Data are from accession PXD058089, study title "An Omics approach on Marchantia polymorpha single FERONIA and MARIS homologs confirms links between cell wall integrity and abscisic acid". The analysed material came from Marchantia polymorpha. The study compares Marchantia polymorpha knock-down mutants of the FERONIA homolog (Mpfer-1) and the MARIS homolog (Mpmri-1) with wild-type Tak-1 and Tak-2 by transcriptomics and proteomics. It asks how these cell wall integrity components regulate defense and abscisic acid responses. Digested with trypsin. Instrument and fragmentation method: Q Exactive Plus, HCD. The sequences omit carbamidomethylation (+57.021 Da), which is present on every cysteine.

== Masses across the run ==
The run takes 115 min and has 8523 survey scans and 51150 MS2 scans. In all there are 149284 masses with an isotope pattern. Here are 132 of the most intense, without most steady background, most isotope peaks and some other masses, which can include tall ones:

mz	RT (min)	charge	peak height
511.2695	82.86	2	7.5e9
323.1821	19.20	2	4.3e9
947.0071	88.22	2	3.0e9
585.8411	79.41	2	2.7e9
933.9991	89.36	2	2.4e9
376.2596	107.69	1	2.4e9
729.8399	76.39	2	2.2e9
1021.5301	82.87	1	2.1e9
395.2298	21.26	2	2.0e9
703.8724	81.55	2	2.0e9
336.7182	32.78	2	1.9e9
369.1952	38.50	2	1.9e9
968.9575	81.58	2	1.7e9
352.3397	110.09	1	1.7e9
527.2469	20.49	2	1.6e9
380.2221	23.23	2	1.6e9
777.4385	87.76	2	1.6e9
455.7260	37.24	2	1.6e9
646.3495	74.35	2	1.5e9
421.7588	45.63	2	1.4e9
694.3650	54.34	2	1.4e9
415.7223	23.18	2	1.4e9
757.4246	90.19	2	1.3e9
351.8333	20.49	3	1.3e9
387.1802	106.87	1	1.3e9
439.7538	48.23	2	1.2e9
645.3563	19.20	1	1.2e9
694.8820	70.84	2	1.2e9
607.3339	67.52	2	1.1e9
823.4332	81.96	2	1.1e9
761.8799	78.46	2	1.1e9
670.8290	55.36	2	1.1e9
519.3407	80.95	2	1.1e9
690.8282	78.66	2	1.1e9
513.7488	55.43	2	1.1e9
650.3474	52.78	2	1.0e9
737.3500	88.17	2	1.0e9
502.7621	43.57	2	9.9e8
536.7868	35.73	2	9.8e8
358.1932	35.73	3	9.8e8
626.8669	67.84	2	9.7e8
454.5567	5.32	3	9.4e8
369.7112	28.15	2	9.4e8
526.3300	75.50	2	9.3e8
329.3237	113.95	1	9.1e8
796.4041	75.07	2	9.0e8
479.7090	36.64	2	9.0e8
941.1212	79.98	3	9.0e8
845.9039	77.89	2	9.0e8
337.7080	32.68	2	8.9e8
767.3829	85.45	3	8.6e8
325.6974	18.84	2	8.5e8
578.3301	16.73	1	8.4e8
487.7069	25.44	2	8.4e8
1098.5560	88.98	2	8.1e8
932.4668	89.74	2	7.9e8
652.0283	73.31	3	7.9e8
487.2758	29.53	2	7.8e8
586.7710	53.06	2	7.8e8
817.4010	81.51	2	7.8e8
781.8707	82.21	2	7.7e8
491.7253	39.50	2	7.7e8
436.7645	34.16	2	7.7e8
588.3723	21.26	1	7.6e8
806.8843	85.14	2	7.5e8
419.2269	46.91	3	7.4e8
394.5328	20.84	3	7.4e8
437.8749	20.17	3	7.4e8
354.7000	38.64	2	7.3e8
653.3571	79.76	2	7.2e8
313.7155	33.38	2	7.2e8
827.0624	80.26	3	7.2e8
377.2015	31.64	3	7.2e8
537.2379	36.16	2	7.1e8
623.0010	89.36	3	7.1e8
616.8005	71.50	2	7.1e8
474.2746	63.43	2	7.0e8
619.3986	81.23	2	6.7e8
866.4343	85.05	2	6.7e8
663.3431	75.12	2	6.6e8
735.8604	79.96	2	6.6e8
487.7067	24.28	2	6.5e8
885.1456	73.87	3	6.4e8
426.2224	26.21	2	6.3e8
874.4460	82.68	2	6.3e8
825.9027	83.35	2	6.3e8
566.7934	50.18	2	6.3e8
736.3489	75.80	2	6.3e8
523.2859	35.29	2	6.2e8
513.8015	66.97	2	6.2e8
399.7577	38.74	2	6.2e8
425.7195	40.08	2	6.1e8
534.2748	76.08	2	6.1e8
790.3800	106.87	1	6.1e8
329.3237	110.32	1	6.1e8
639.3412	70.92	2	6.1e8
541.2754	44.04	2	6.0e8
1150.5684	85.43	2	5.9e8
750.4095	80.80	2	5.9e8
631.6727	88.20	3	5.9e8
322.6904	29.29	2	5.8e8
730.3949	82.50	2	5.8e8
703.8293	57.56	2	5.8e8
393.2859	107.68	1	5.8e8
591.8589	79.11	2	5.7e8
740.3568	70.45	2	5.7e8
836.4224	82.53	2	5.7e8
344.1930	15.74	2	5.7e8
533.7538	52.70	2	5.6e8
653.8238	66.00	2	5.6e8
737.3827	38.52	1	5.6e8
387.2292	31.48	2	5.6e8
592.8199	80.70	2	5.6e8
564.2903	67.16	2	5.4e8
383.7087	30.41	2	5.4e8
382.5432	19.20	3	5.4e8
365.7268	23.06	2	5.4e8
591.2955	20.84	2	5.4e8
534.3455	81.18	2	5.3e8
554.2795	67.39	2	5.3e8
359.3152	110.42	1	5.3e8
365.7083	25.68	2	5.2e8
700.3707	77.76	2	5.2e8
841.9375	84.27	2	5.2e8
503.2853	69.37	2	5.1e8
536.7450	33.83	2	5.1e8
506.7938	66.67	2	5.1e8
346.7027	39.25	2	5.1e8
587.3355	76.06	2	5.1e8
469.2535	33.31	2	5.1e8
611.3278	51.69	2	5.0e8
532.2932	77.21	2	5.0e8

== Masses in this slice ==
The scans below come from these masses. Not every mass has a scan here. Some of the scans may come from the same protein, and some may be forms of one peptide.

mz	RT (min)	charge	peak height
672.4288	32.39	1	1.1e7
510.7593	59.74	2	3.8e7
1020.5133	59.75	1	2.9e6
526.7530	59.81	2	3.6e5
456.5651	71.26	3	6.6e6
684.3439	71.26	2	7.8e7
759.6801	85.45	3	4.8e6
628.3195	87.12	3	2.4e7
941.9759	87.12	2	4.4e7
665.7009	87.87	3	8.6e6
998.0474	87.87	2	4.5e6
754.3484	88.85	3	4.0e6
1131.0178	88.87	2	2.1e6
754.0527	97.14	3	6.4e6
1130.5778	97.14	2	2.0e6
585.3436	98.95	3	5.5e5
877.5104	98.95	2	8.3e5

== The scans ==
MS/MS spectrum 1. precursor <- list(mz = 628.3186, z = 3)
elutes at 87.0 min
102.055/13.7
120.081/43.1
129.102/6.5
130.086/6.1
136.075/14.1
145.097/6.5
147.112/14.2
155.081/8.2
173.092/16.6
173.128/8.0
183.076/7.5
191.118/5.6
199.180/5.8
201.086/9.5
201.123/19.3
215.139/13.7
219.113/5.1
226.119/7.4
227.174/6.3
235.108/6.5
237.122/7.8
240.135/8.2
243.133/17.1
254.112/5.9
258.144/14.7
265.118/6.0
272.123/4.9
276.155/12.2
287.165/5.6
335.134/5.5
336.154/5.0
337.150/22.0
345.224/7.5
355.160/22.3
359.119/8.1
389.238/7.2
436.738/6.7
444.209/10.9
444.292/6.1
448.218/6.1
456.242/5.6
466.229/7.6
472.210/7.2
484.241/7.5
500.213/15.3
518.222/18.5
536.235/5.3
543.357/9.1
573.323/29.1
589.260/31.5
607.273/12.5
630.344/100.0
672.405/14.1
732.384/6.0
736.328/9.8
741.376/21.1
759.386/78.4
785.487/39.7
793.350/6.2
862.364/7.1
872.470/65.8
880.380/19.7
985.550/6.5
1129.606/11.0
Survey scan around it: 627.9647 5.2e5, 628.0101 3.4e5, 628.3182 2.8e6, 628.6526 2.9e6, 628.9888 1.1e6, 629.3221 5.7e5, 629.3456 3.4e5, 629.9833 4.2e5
Matches:
- EAATYAFGSILEGPSLEK (0.99)
From: Importin N-terminal domain-containing protein (AXG93_369s1380, A0A176VSM4)
Peak assignments: 102.055 -> a1, 120.081 -> imm(F), 129.102 -> y1-H2O, 130.086 -> y1-NH3, 136.075 -> imm(Y), 147.112 -> y1, 155.081 -> int GP, 173.092 -> a2, 173.128 -> int SI-CO, 183.076 -> b2-H2O, 191.118 -> int AF-CO, 199.180 -> int IL-CO, 201.086 -> b2, 201.123 -> int SI, 215.139 -> int LE-CO, 219.113 -> int AF, 227.174 -> int IL, 235.108 -> int YA, 237.122 -> int TY-CO, 243.133 -> int LE, 254.112 -> b3-H2O, 258.144 -> y2-H2O, 265.118 -> int TY, 272.123 -> b3, 276.155 -> y2, 287.165 -> y5^2, 336.154 -> int ATY, 355.160 -> b4-H2O, 389.238 -> y3, 436.738 -> y8^2, 518.222 -> b5-H2O, 536.235 -> b5, 573.323 -> y5, 589.260 -> b6-H2O, 607.273 -> b6, 630.344 -> y6, 736.328 -> b7-H2O, 741.376 -> y7-H2O, 759.386 -> y7, 793.350 -> b8-H2O, 872.470 -> y8, 880.380 -> b9-H2O, 985.550 -> y9, 1129.606 -> y11

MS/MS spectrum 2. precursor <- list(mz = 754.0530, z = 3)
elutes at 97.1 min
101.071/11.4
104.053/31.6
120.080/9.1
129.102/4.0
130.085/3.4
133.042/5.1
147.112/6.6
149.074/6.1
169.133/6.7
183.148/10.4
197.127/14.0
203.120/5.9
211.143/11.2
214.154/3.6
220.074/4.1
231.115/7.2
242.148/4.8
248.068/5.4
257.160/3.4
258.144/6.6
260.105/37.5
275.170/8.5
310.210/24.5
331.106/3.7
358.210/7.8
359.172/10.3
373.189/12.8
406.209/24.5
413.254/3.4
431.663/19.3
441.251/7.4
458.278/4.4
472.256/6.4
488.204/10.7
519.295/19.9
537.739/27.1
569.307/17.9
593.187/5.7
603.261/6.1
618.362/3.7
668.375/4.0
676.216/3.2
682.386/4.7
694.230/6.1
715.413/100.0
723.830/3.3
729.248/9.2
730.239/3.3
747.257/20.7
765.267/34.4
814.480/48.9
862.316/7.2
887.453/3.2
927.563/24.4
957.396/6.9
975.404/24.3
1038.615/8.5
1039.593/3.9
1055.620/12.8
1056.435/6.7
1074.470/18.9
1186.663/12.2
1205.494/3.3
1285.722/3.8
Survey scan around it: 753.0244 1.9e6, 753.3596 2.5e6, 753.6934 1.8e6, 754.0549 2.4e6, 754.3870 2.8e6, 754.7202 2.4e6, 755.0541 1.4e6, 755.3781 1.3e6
Matches:
- CSTEDTAPIVMQLVPVIMQK (0.99)
From: Importin N-terminal domain-containing protein (AXG93_369s1380, A0A176VSM4)
Peak assignments: 101.071 -> imm(Q), 104.053 -> imm(M), 129.102 -> y1-H2O, 130.085 -> y1-NH3, 133.042 -> a1, 147.112 -> y1, 169.133 -> int VP-CO, 183.148 -> int PI-CO, 197.127 -> int VP, 203.120 -> int VM-CO, 211.143 -> int PI, 214.154 -> int QL-CO, 220.074 -> a2, 231.115 -> int VM, 242.148 -> int QL, 248.068 -> b2, 257.160 -> y2-H2O, 258.144 -> y2-NH3, 260.105 -> int MQ, 275.170 -> y2, 310.210 -> int PIV, 331.106 -> b3-H2O, 358.210 -> y6^2, 359.172 -> int VMQ, 373.189 -> int MQL, 406.209 -> y3, 441.251 -> int PIVM, 472.256 -> int IVMQ, 519.295 -> y4, 569.307 -> int PIVMQ, 593.187 -> b5, 618.362 -> y5, 676.216 -> b6-H2O, 694.230 -> b6, 715.413 -> y6, 747.257 -> b7-H2O, 765.267 -> b7, 814.480 -> y7, 862.316 -> b8, 927.563 -> y8, 957.396 -> b9-H2O, 975.404 -> b9, 1055.620 -> y9, 1074.470 -> b10, 1186.663 -> y10, 1285.722 -> y11

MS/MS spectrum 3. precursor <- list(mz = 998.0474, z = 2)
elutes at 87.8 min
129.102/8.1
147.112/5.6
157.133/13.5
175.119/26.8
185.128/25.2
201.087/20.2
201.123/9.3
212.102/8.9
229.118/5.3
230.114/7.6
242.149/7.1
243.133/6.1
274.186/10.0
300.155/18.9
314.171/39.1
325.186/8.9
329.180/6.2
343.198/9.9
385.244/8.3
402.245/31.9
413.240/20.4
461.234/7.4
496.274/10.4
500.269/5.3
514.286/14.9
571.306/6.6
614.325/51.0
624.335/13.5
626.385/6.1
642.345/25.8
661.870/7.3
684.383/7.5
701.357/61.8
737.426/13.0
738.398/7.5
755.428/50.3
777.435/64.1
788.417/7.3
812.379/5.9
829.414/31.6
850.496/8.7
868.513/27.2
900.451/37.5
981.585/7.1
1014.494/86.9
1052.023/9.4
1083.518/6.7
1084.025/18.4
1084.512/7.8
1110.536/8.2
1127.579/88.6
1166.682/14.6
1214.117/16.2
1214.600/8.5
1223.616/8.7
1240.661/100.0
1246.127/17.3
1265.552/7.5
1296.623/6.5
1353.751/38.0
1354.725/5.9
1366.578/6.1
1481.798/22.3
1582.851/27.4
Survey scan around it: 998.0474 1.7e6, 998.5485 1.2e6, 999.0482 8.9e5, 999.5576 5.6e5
Matches:
- ALEVTQILLNAQSPDGAVR (0.99)
From: Importin N-terminal domain-containing protein (AXG93_369s1380, A0A176VSM4)
Peak assignments: 157.133 -> a2, 175.119 -> y1, 185.128 -> b2, 201.123 -> int VT, 212.102 -> int TQ-H2O, 229.118 -> int EV, 230.114 -> int TQ, 242.149 -> int QI, 243.133 -> int LE, 274.186 -> y2, 314.171 -> b3, 325.186 -> int TQI-H2O, 329.180 -> int VTQ, 343.198 -> int TQI, 385.244 -> a4, 402.245 -> y4, 413.240 -> b4, 496.274 -> b5-H2O, 514.286 -> b5, 614.325 -> y6, 624.335 -> b6-H2O, 642.345 -> b6, 701.357 -> y7, 738.398 -> b7-NH3, 755.428 -> b7, 829.414 -> y8, 850.496 -> b8-H2O, 868.513 -> b8, 900.451 -> y9, 1014.494 -> y10, 1127.579 -> y11, 1166.682 -> b11, 1240.661 -> y12, 1353.751 -> y13, 1481.798 -> y14, 1582.851 -> y15

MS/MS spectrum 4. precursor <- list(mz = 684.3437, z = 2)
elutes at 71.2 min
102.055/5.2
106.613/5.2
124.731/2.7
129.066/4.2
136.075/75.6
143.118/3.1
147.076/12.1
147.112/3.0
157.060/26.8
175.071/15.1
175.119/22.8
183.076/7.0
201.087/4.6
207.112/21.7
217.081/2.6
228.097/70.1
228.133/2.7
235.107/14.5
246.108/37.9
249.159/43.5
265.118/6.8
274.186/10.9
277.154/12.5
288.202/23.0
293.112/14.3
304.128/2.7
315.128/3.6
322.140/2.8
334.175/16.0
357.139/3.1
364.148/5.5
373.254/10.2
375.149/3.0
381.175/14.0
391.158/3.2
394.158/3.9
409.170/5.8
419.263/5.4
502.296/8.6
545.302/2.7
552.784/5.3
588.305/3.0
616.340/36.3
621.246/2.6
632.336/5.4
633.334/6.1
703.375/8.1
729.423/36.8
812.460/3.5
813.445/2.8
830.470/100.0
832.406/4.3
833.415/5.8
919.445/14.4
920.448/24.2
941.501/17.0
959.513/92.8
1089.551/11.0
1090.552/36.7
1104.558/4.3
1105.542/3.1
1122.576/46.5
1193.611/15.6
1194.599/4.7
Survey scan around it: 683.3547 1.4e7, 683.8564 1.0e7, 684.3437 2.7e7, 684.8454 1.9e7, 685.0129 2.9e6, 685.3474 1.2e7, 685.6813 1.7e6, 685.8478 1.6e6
Matches:
- SSAYETLNEVVR (0.99)
From: Importin N-terminal domain-containing protein (AXG93_369s1380, A0A176VSM4)
Peak assignments: 102.055 -> imm(E), 136.075 -> imm(Y), 147.076 -> a2, 157.060 -> b2-H2O, 175.071 -> b2, 175.119 -> y1, 207.112 -> int AY-CO, 228.097 -> b3-H2O, 228.133 -> int LN, 235.107 -> int AY, 246.108 -> b3, 265.118 -> int YE-CO, 274.186 -> y2, 293.112 -> int YE, 304.128 -> int SAY-H2O, 322.140 -> int SAY, 364.148 -> int AYE, 373.254 -> y3, 381.175 -> a4, 391.158 -> b4-H2O, 394.158 -> int YET, 409.170 -> b4, 502.296 -> y4, 552.784 -> y9-H2O^2, 588.305 -> y10-H2O^2, 616.340 -> y5, 621.246 -> b6-H2O, 729.423 -> y6, 812.460 -> y7-H2O, 813.445 -> y7-NH3, 830.470 -> y7, 941.501 -> y8-H2O, 959.513 -> y8, 1104.558 -> y9-H2O, 1105.542 -> y9-NH3, 1122.576 -> y9, 1193.611 -> y10
Probably co-isolated: YIGLSEASAADIR/2 at m/z 683.35, with 277.154 -> b2, 288.202 -> y2, 334.175 -> b3, 545.302 -> y5, 632.336 -> y6, 703.375 -> y7, 919.445 -> y9, 1089.551 -> y11

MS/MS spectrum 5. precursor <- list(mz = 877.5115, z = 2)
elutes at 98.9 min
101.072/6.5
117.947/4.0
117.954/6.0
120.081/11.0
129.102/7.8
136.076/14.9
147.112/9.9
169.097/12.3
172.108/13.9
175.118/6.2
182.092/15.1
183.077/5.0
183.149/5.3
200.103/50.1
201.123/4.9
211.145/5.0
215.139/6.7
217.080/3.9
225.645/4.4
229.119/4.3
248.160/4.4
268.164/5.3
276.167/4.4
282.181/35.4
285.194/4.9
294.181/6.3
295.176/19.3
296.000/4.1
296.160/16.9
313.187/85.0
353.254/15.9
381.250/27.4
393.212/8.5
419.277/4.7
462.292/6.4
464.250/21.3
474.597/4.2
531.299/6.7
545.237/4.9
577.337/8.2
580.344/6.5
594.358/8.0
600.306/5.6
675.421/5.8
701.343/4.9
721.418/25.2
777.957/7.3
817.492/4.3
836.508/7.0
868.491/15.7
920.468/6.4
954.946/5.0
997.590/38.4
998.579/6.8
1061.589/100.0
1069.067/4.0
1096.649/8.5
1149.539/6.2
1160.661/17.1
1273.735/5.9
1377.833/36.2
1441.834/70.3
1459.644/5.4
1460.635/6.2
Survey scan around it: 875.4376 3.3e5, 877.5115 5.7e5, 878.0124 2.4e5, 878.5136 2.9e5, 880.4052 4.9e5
Matches:
- QALPALVPM(ox)LLETLTK (0.99)
From: Importin N-terminal domain-containing protein (AXG93_369s1380, A0A176VSM4)
Peak assignments: 101.072 -> a1, 129.102 -> y1-H2O, 147.112 -> y1, 169.097 -> int PA, 172.108 -> a2, 182.092 -> b2-H2O, 183.077 -> b2-NH3, 183.149 -> int LP-CO, 200.103 -> b2, 211.145 -> int LP, 215.139 -> int TL, 248.160 -> y2, 282.181 -> int ALP, 285.194 -> a3, 295.176 -> b3-H2O, 296.160 -> b3-NH3, 313.187 -> b3, 381.250 -> int PALV, 393.212 -> b4-NH3, 462.292 -> y4, 464.250 -> b5-NH3, 531.299 -> y9^2, 577.337 -> b6-NH3, 594.358 -> b6, 600.306 -> int PM(ox)LLE, 675.421 -> b7-H2O, 721.418 -> y13^2, 777.957 -> y14^2, 817.492 -> y7, 997.590 -> y9-CH4SO, 1061.589 -> y9, 1160.661 -> y10, 1273.735 -> y11, 1377.833 -> y13-CH4SO, 1441.834 -> y13

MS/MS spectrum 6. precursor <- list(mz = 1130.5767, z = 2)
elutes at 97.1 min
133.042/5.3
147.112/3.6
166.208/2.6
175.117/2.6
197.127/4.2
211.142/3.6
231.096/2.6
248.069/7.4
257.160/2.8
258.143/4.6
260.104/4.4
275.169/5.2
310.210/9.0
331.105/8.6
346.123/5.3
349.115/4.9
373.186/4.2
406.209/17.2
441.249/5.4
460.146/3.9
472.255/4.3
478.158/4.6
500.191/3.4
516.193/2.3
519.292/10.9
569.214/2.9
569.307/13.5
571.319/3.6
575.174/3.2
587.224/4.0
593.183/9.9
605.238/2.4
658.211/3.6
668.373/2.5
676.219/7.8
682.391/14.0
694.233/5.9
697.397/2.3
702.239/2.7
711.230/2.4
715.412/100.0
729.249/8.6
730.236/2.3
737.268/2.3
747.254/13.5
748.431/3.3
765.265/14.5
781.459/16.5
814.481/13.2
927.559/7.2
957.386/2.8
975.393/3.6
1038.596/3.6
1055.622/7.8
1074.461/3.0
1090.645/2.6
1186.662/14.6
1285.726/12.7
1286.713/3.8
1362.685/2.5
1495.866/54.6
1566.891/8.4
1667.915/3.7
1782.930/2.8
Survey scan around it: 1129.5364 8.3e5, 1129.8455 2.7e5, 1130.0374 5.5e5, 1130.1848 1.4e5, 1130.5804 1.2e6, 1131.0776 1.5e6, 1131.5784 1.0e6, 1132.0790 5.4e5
The same neutral mass as scan 2, in a different charge state and at about the same time. The peaks in common include that scan's y3, y4, y6, y7, y8, y9, y10 and y11.
Matches:
- CSTEDTAPIVMQLVPVIMQK (0.99)
From: Importin N-terminal domain-containing protein (AXG93_369s1380, A0A176VSM4)
Peak assignments: 133.042 -> a1, 147.112 -> y1, 197.127 -> int VP, 211.142 -> int PI, 231.096 -> int TE, 248.069 -> b2, 257.160 -> y2-H2O, 258.143 -> y2-NH3, 260.104 -> int MQ, 275.169 -> y2, 310.210 -> int PIV, 331.105 -> b3-H2O, 346.123 -> int TED, 349.115 -> b3, 373.186 -> int MQL, 406.209 -> y3, 441.249 -> int PIVM, 460.146 -> b4-H2O, 472.255 -> int IVMQ, 478.158 -> b4, 519.292 -> y4, 569.307 -> int PIVMQ, 575.174 -> b5-H2O, 593.183 -> b5, 676.219 -> b6-H2O, 682.391 -> int PIVMQL, 694.233 -> b6, 715.412 -> y6, 737.268 -> a7, 747.254 -> b7-H2O, 748.431 -> y13^2, 765.265 -> b7, 814.481 -> y7, 927.559 -> y8, 957.386 -> b9-H2O, 975.393 -> b9, 1038.596 -> y9-NH3, 1055.622 -> y9, 1074.461 -> b10, 1186.662 -> y10, 1285.726 -> y11, 1495.866 -> y13, 1566.891 -> y14

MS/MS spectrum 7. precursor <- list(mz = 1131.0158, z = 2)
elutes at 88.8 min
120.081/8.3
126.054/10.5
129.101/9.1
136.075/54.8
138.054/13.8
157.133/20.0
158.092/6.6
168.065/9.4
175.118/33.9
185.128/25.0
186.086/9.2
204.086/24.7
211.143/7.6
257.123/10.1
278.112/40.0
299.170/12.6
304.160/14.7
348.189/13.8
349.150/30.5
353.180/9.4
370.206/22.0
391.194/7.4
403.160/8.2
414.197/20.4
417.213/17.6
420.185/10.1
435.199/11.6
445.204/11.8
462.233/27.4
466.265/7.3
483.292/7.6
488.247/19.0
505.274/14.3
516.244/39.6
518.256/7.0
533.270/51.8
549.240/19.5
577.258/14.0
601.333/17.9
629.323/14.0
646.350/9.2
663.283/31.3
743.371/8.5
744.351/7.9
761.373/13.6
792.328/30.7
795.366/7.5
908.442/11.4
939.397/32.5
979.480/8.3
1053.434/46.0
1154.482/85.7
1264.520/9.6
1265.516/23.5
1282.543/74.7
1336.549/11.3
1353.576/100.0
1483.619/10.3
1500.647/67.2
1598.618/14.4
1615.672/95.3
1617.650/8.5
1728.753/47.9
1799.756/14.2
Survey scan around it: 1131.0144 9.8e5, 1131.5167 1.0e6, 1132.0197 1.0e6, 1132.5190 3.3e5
Matches:
- ALYNALDFAQTNFENNMER (0.99)
From: Importin N-terminal domain-containing protein (AXG93_369s1380, A0A176VSM4)
Peak assignments: 120.081 -> imm(F), 136.075 -> imm(Y), 157.133 -> a2, 158.092 -> y1-NH3, 175.118 -> y1, 185.128 -> b2, 186.086 -> int NA, 278.112 -> int YN, 299.170 -> int NAL, 304.160 -> y2, 348.189 -> b3, 349.150 -> int YNA, 391.194 -> int LYN, 414.197 -> int NALD, 435.199 -> y3, 445.204 -> b4-NH3, 462.233 -> b4, 505.274 -> a5, 516.244 -> b5-NH3, 533.270 -> b5, 549.240 -> y4, 629.323 -> b6-NH3, 646.350 -> b6, 663.283 -> y5, 743.371 -> b7-H2O, 744.351 -> b7-NH3, 761.373 -> b7, 792.328 -> y6, 908.442 -> b8, 939.397 -> y7, 979.480 -> b9, 1053.434 -> y8, 1154.482 -> y9, 1264.520 -> y10-H2O, 1265.516 -> y10-NH3, 1282.543 -> y10, 1336.549 -> y11-NH3, 1353.576 -> y11, 1483.619 -> y12-NH3, 1500.647 -> y12, 1615.672 -> y13, 1728.753 -> y14

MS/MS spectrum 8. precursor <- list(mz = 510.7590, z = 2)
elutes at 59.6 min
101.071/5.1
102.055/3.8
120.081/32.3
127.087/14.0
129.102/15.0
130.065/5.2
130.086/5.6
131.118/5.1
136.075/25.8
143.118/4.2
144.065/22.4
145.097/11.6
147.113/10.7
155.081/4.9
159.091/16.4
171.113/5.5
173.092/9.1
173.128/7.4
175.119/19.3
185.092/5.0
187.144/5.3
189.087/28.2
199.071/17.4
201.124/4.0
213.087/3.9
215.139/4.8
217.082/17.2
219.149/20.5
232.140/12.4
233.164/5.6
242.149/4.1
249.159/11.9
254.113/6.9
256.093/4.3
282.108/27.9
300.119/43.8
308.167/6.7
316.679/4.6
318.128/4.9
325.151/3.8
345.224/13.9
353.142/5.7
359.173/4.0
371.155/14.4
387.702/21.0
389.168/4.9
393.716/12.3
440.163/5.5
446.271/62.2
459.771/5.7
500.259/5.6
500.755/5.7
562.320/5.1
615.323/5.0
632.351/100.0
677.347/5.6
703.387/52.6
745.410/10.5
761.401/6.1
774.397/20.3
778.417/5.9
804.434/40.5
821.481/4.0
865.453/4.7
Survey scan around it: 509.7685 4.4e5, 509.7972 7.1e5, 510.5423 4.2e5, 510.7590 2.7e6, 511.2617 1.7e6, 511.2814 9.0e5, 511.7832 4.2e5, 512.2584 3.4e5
Matches:
- DTTAWTLGR (0.99)
From: Importin N-terminal domain-containing protein (AXG93_369s1380, A0A176VSM4)
Peak assignments: 143.118 -> int LG-CO, 145.097 -> int TA-CO, 155.081 -> int TA-H2O, 159.091 -> imm(W), 171.113 -> int LG, 173.092 -> int TA, 175.119 -> y1, 187.144 -> int TL-CO, 189.087 -> a2, 199.071 -> b2-H2O, 215.139 -> int TL, 217.082 -> b2, 232.140 -> y2, 300.119 -> b3-H2O, 308.167 -> y5-NH3^2, 316.679 -> y5^2, 318.128 -> b3, 345.224 -> y3, 359.173 -> int TAW, 371.155 -> b4-H2O, 389.168 -> b4, 393.716 -> y7-H2O^2, 446.271 -> y4, 615.323 -> y5-NH3, 632.351 -> y5, 703.387 -> y6, 804.434 -> y7

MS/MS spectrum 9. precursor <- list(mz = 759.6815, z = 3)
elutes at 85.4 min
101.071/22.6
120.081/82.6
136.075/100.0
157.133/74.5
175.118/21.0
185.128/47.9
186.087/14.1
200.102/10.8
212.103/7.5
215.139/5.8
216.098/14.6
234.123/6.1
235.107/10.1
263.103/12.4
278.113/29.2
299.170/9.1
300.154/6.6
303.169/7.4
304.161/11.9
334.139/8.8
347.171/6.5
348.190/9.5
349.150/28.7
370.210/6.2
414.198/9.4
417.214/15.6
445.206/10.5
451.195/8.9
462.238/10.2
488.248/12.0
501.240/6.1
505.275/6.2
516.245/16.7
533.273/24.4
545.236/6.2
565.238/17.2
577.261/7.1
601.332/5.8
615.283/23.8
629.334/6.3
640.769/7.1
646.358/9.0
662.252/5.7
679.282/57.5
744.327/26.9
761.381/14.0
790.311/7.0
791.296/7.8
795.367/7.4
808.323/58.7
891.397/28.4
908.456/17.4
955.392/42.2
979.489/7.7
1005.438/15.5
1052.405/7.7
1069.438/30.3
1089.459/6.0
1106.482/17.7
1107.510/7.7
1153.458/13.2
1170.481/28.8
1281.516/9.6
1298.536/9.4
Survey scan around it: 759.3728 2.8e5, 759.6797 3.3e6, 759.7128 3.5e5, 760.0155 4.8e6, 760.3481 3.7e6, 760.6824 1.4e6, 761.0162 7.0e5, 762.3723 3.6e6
Against scan 7, the neutral mass is about 16.01 Da heavier. Shared peaks include that scan's b4, b5, b6, b7, b8, b9, y1 and y2. Moved by the same mass: that scan's y3 to 451.195, y4 to 565.238, y5 to 679.282, y6 to 808.323, y7 to 955.392.
Matches:
- ALYNALDFAQTNFENNM(ox)ER (0.99)
From: Importin N-terminal domain-containing protein (AXG93_369s1380, A0A176VSM4)
Peak assignments: 101.071 -> imm(Q), 120.081 -> imm(F), 136.075 -> imm(Y), 157.133 -> a2, 175.118 -> y1, 185.128 -> b2, 186.087 -> int NA, 200.102 -> int AQ, 216.098 -> int TN, 235.107 -> int DF-CO, 263.103 -> int DF, 278.113 -> int YN, 299.170 -> int NAL, 300.154 -> int ALD, 304.161 -> y2, 334.139 -> int DFA, 347.171 -> int FAQ, 348.190 -> b3, 349.150 -> int YNA, 414.198 -> int NALD, 445.206 -> b4-NH3, 451.195 -> y3, 462.238 -> b4, 501.240 -> y4-CH4SO, 505.275 -> a5, 516.245 -> b5-NH3, 533.273 -> b5, 565.238 -> y4, 615.283 -> y5-CH4SO, 629.334 -> b6-NH3, 640.769 -> y10-H2O^2, 646.358 -> b6, 662.252 -> y5-NH3, 679.282 -> y5, 744.327 -> y6-CH4SO, 761.381 -> b7, 790.311 -> y6-H2O, 791.296 -> y6-NH3, 808.323 -> y6, 891.397 -> y7-CH4SO, 908.456 -> b8, 955.392 -> y7, 979.489 -> b9, 1005.438 -> y8-CH4SO, 1052.405 -> y8-NH3, 1069.438 -> y8, 1106.482 -> y9-CH4SO, 1153.458 -> y9-NH3, 1170.481 -> y9, 1281.516 -> y10-NH3, 1298.536 -> y10

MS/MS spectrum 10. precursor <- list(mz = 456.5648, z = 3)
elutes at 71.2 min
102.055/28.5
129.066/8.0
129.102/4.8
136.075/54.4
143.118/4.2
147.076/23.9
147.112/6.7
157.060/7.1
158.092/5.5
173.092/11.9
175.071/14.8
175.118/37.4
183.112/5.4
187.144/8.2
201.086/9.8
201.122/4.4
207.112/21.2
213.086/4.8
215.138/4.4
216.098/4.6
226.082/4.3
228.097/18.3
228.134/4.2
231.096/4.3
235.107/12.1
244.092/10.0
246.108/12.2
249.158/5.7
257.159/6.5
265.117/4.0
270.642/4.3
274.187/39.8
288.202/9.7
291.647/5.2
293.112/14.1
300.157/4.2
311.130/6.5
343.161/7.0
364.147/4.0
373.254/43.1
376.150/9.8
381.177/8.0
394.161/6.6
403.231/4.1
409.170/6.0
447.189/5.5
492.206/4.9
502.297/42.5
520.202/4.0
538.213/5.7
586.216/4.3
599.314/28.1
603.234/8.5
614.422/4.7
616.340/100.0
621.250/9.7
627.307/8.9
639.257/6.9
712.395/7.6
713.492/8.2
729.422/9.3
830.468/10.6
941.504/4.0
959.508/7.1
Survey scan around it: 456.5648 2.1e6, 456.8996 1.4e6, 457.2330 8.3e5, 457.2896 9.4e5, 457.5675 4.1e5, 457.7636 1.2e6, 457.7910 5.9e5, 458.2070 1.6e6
Same neutral mass as scan 4, in a different charge state and at about the same time. The peaks in common include scan 4's y1, y2, y3, y4, y5, y6, y7 and y8.
Matches:
- SSAYETLNEVVR (0.99)
From: Importin N-terminal domain-containing protein (AXG93_369s1380, A0A176VSM4)
Peak assignments: 102.055 -> imm(E), 136.075 -> imm(Y), 147.076 -> a2, 157.060 -> b2-H2O, 158.092 -> y1-NH3, 175.071 -> b2, 175.118 -> y1, 187.144 -> int TL-CO, 207.112 -> int AY-CO, 213.086 -> int ET-H2O, 215.138 -> int TL, 216.098 -> int NE-CO, 226.082 -> int NE-H2O, 228.097 -> b3-H2O, 228.134 -> int LN, 231.096 -> int ET, 235.107 -> int AY, 244.092 -> int NE, 246.108 -> b3, 257.159 -> y2-NH3, 265.117 -> int YE-CO, 274.187 -> y2, 293.112 -> int YE, 300.157 -> y5-NH3^2, 343.161 -> int NEV, 364.147 -> int AYE, 373.254 -> y3, 376.150 -> int YET-H2O, 381.177 -> a4, 394.161 -> int YET, 409.170 -> b4, 502.297 -> y4, 520.202 -> b5-H2O, 538.213 -> b5, 599.314 -> y5-NH3, 616.340 -> y5, 621.250 -> b6-H2O, 639.257 -> b6, 712.395 -> y6-NH3, 729.422 -> y6, 830.468 -> y7, 941.504 -> y8-H2O, 959.508 -> y8

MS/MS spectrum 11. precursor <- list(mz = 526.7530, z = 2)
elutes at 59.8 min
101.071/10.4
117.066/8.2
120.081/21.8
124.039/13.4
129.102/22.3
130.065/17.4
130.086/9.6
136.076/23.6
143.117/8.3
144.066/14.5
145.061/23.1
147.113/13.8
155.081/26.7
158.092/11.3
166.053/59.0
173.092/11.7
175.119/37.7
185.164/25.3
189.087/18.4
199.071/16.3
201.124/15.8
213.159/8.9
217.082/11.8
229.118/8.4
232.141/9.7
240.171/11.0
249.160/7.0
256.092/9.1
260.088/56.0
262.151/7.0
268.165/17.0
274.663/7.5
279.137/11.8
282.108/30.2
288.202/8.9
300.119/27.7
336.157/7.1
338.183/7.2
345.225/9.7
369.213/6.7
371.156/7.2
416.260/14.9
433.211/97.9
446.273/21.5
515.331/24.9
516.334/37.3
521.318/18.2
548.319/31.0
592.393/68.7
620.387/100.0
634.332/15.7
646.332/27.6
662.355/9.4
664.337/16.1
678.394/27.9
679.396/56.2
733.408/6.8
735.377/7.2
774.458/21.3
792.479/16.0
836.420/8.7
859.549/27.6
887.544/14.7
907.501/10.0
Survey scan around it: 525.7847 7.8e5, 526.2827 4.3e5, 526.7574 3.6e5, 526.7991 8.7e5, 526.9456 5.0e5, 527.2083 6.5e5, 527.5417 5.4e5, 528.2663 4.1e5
Compared with scan 8, the neutral mass is about 31.99 Da heavier. Shared peaks include that scan's b2, y1, y2, y3 and y4. Shifted by that mass: scan 8's y5 to 664.337, y6 to 735.377, y7 to 836.420.
Matches:
- DTTAW(diox)TLGR (0.90)
From: Importin N-terminal domain-containing protein (AXG93_369s1380, A0A176VSM4)
Peak assignments: 158.092 -> y1-NH3, 175.119 -> y1, 189.087 -> a2, 199.071 -> b2-H2O, 217.082 -> b2, 232.141 -> y2, 300.119 -> b3-H2O, 345.225 -> y3, 371.156 -> b4-H2O, 446.273 -> y4, 646.332 -> y5-H2O, 664.337 -> y5, 735.377 -> y6, 836.420 -> y7

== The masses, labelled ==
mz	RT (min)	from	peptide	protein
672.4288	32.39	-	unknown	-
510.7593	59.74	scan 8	DTTAWTLGR	Importin N-terminal domain-containing protein (A0A176VSM4)
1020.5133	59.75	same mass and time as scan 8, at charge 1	DTTAWTLGR	Importin N-terminal domain-containing protein (A0A176VSM4)
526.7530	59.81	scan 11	DTTAW(diox)TLGR	Importin N-terminal domain-containing protein (A0A176VSM4)
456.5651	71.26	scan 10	SSAYETLNEVVR	Importin N-terminal domain-containing protein (A0A176VSM4)
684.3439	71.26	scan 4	SSAYETLNEVVR	Importin N-terminal domain-containing protein (A0A176VSM4)
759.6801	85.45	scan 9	ALYNALDFAQTNFENNM(ox)ER	Importin N-terminal domain-containing protein (A0A176VSM4)
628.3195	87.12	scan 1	EAATYAFGSILEGPSLEK	Importin N-terminal domain-containing protein (A0A176VSM4)
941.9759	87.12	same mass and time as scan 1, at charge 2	EAATYAFGSILEGPSLEK	Importin N-terminal domain-containing protein (A0A176VSM4)
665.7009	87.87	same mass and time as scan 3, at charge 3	ALEVTQILLNAQSPDGAVR	Importin N-terminal domain-containing protein (A0A176VSM4)
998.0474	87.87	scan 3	ALEVTQILLNAQSPDGAVR	Importin N-terminal domain-containing protein (A0A176VSM4)
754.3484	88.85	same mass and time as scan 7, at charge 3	ALYNALDFAQTNFENNMER	Importin N-terminal domain-containing protein (A0A176VSM4)
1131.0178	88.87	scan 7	ALYNALDFAQTNFENNMER	Importin N-terminal domain-containing protein (A0A176VSM4)
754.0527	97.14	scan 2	CSTEDTAPIVMQLVPVIMQK	Importin N-terminal domain-containing protein (A0A176VSM4)
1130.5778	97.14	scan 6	CSTEDTAPIVMQLVPVIMQK	Importin N-terminal domain-containing protein (A0A176VSM4)
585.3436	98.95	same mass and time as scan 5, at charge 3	QALPALVPM(ox)LLETLTK	Importin N-terminal domain-containing protein (A0A176VSM4)
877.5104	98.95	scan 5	QALPALVPM(ox)LLETLTK	Importin N-terminal domain-containing protein (A0A176VSM4)

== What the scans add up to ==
- Scans 1, 2, 3, 4, 5, 6, 7, 8, 9, 10 and 11: 7 peptides of Importin N-terminal domain-containing protein (AXG93_369s1380, A0A176VSM4). These scans cover residues 2-20, 203-221, 320-335, 389-406, 431-439 and 528-559 of its 874 residues.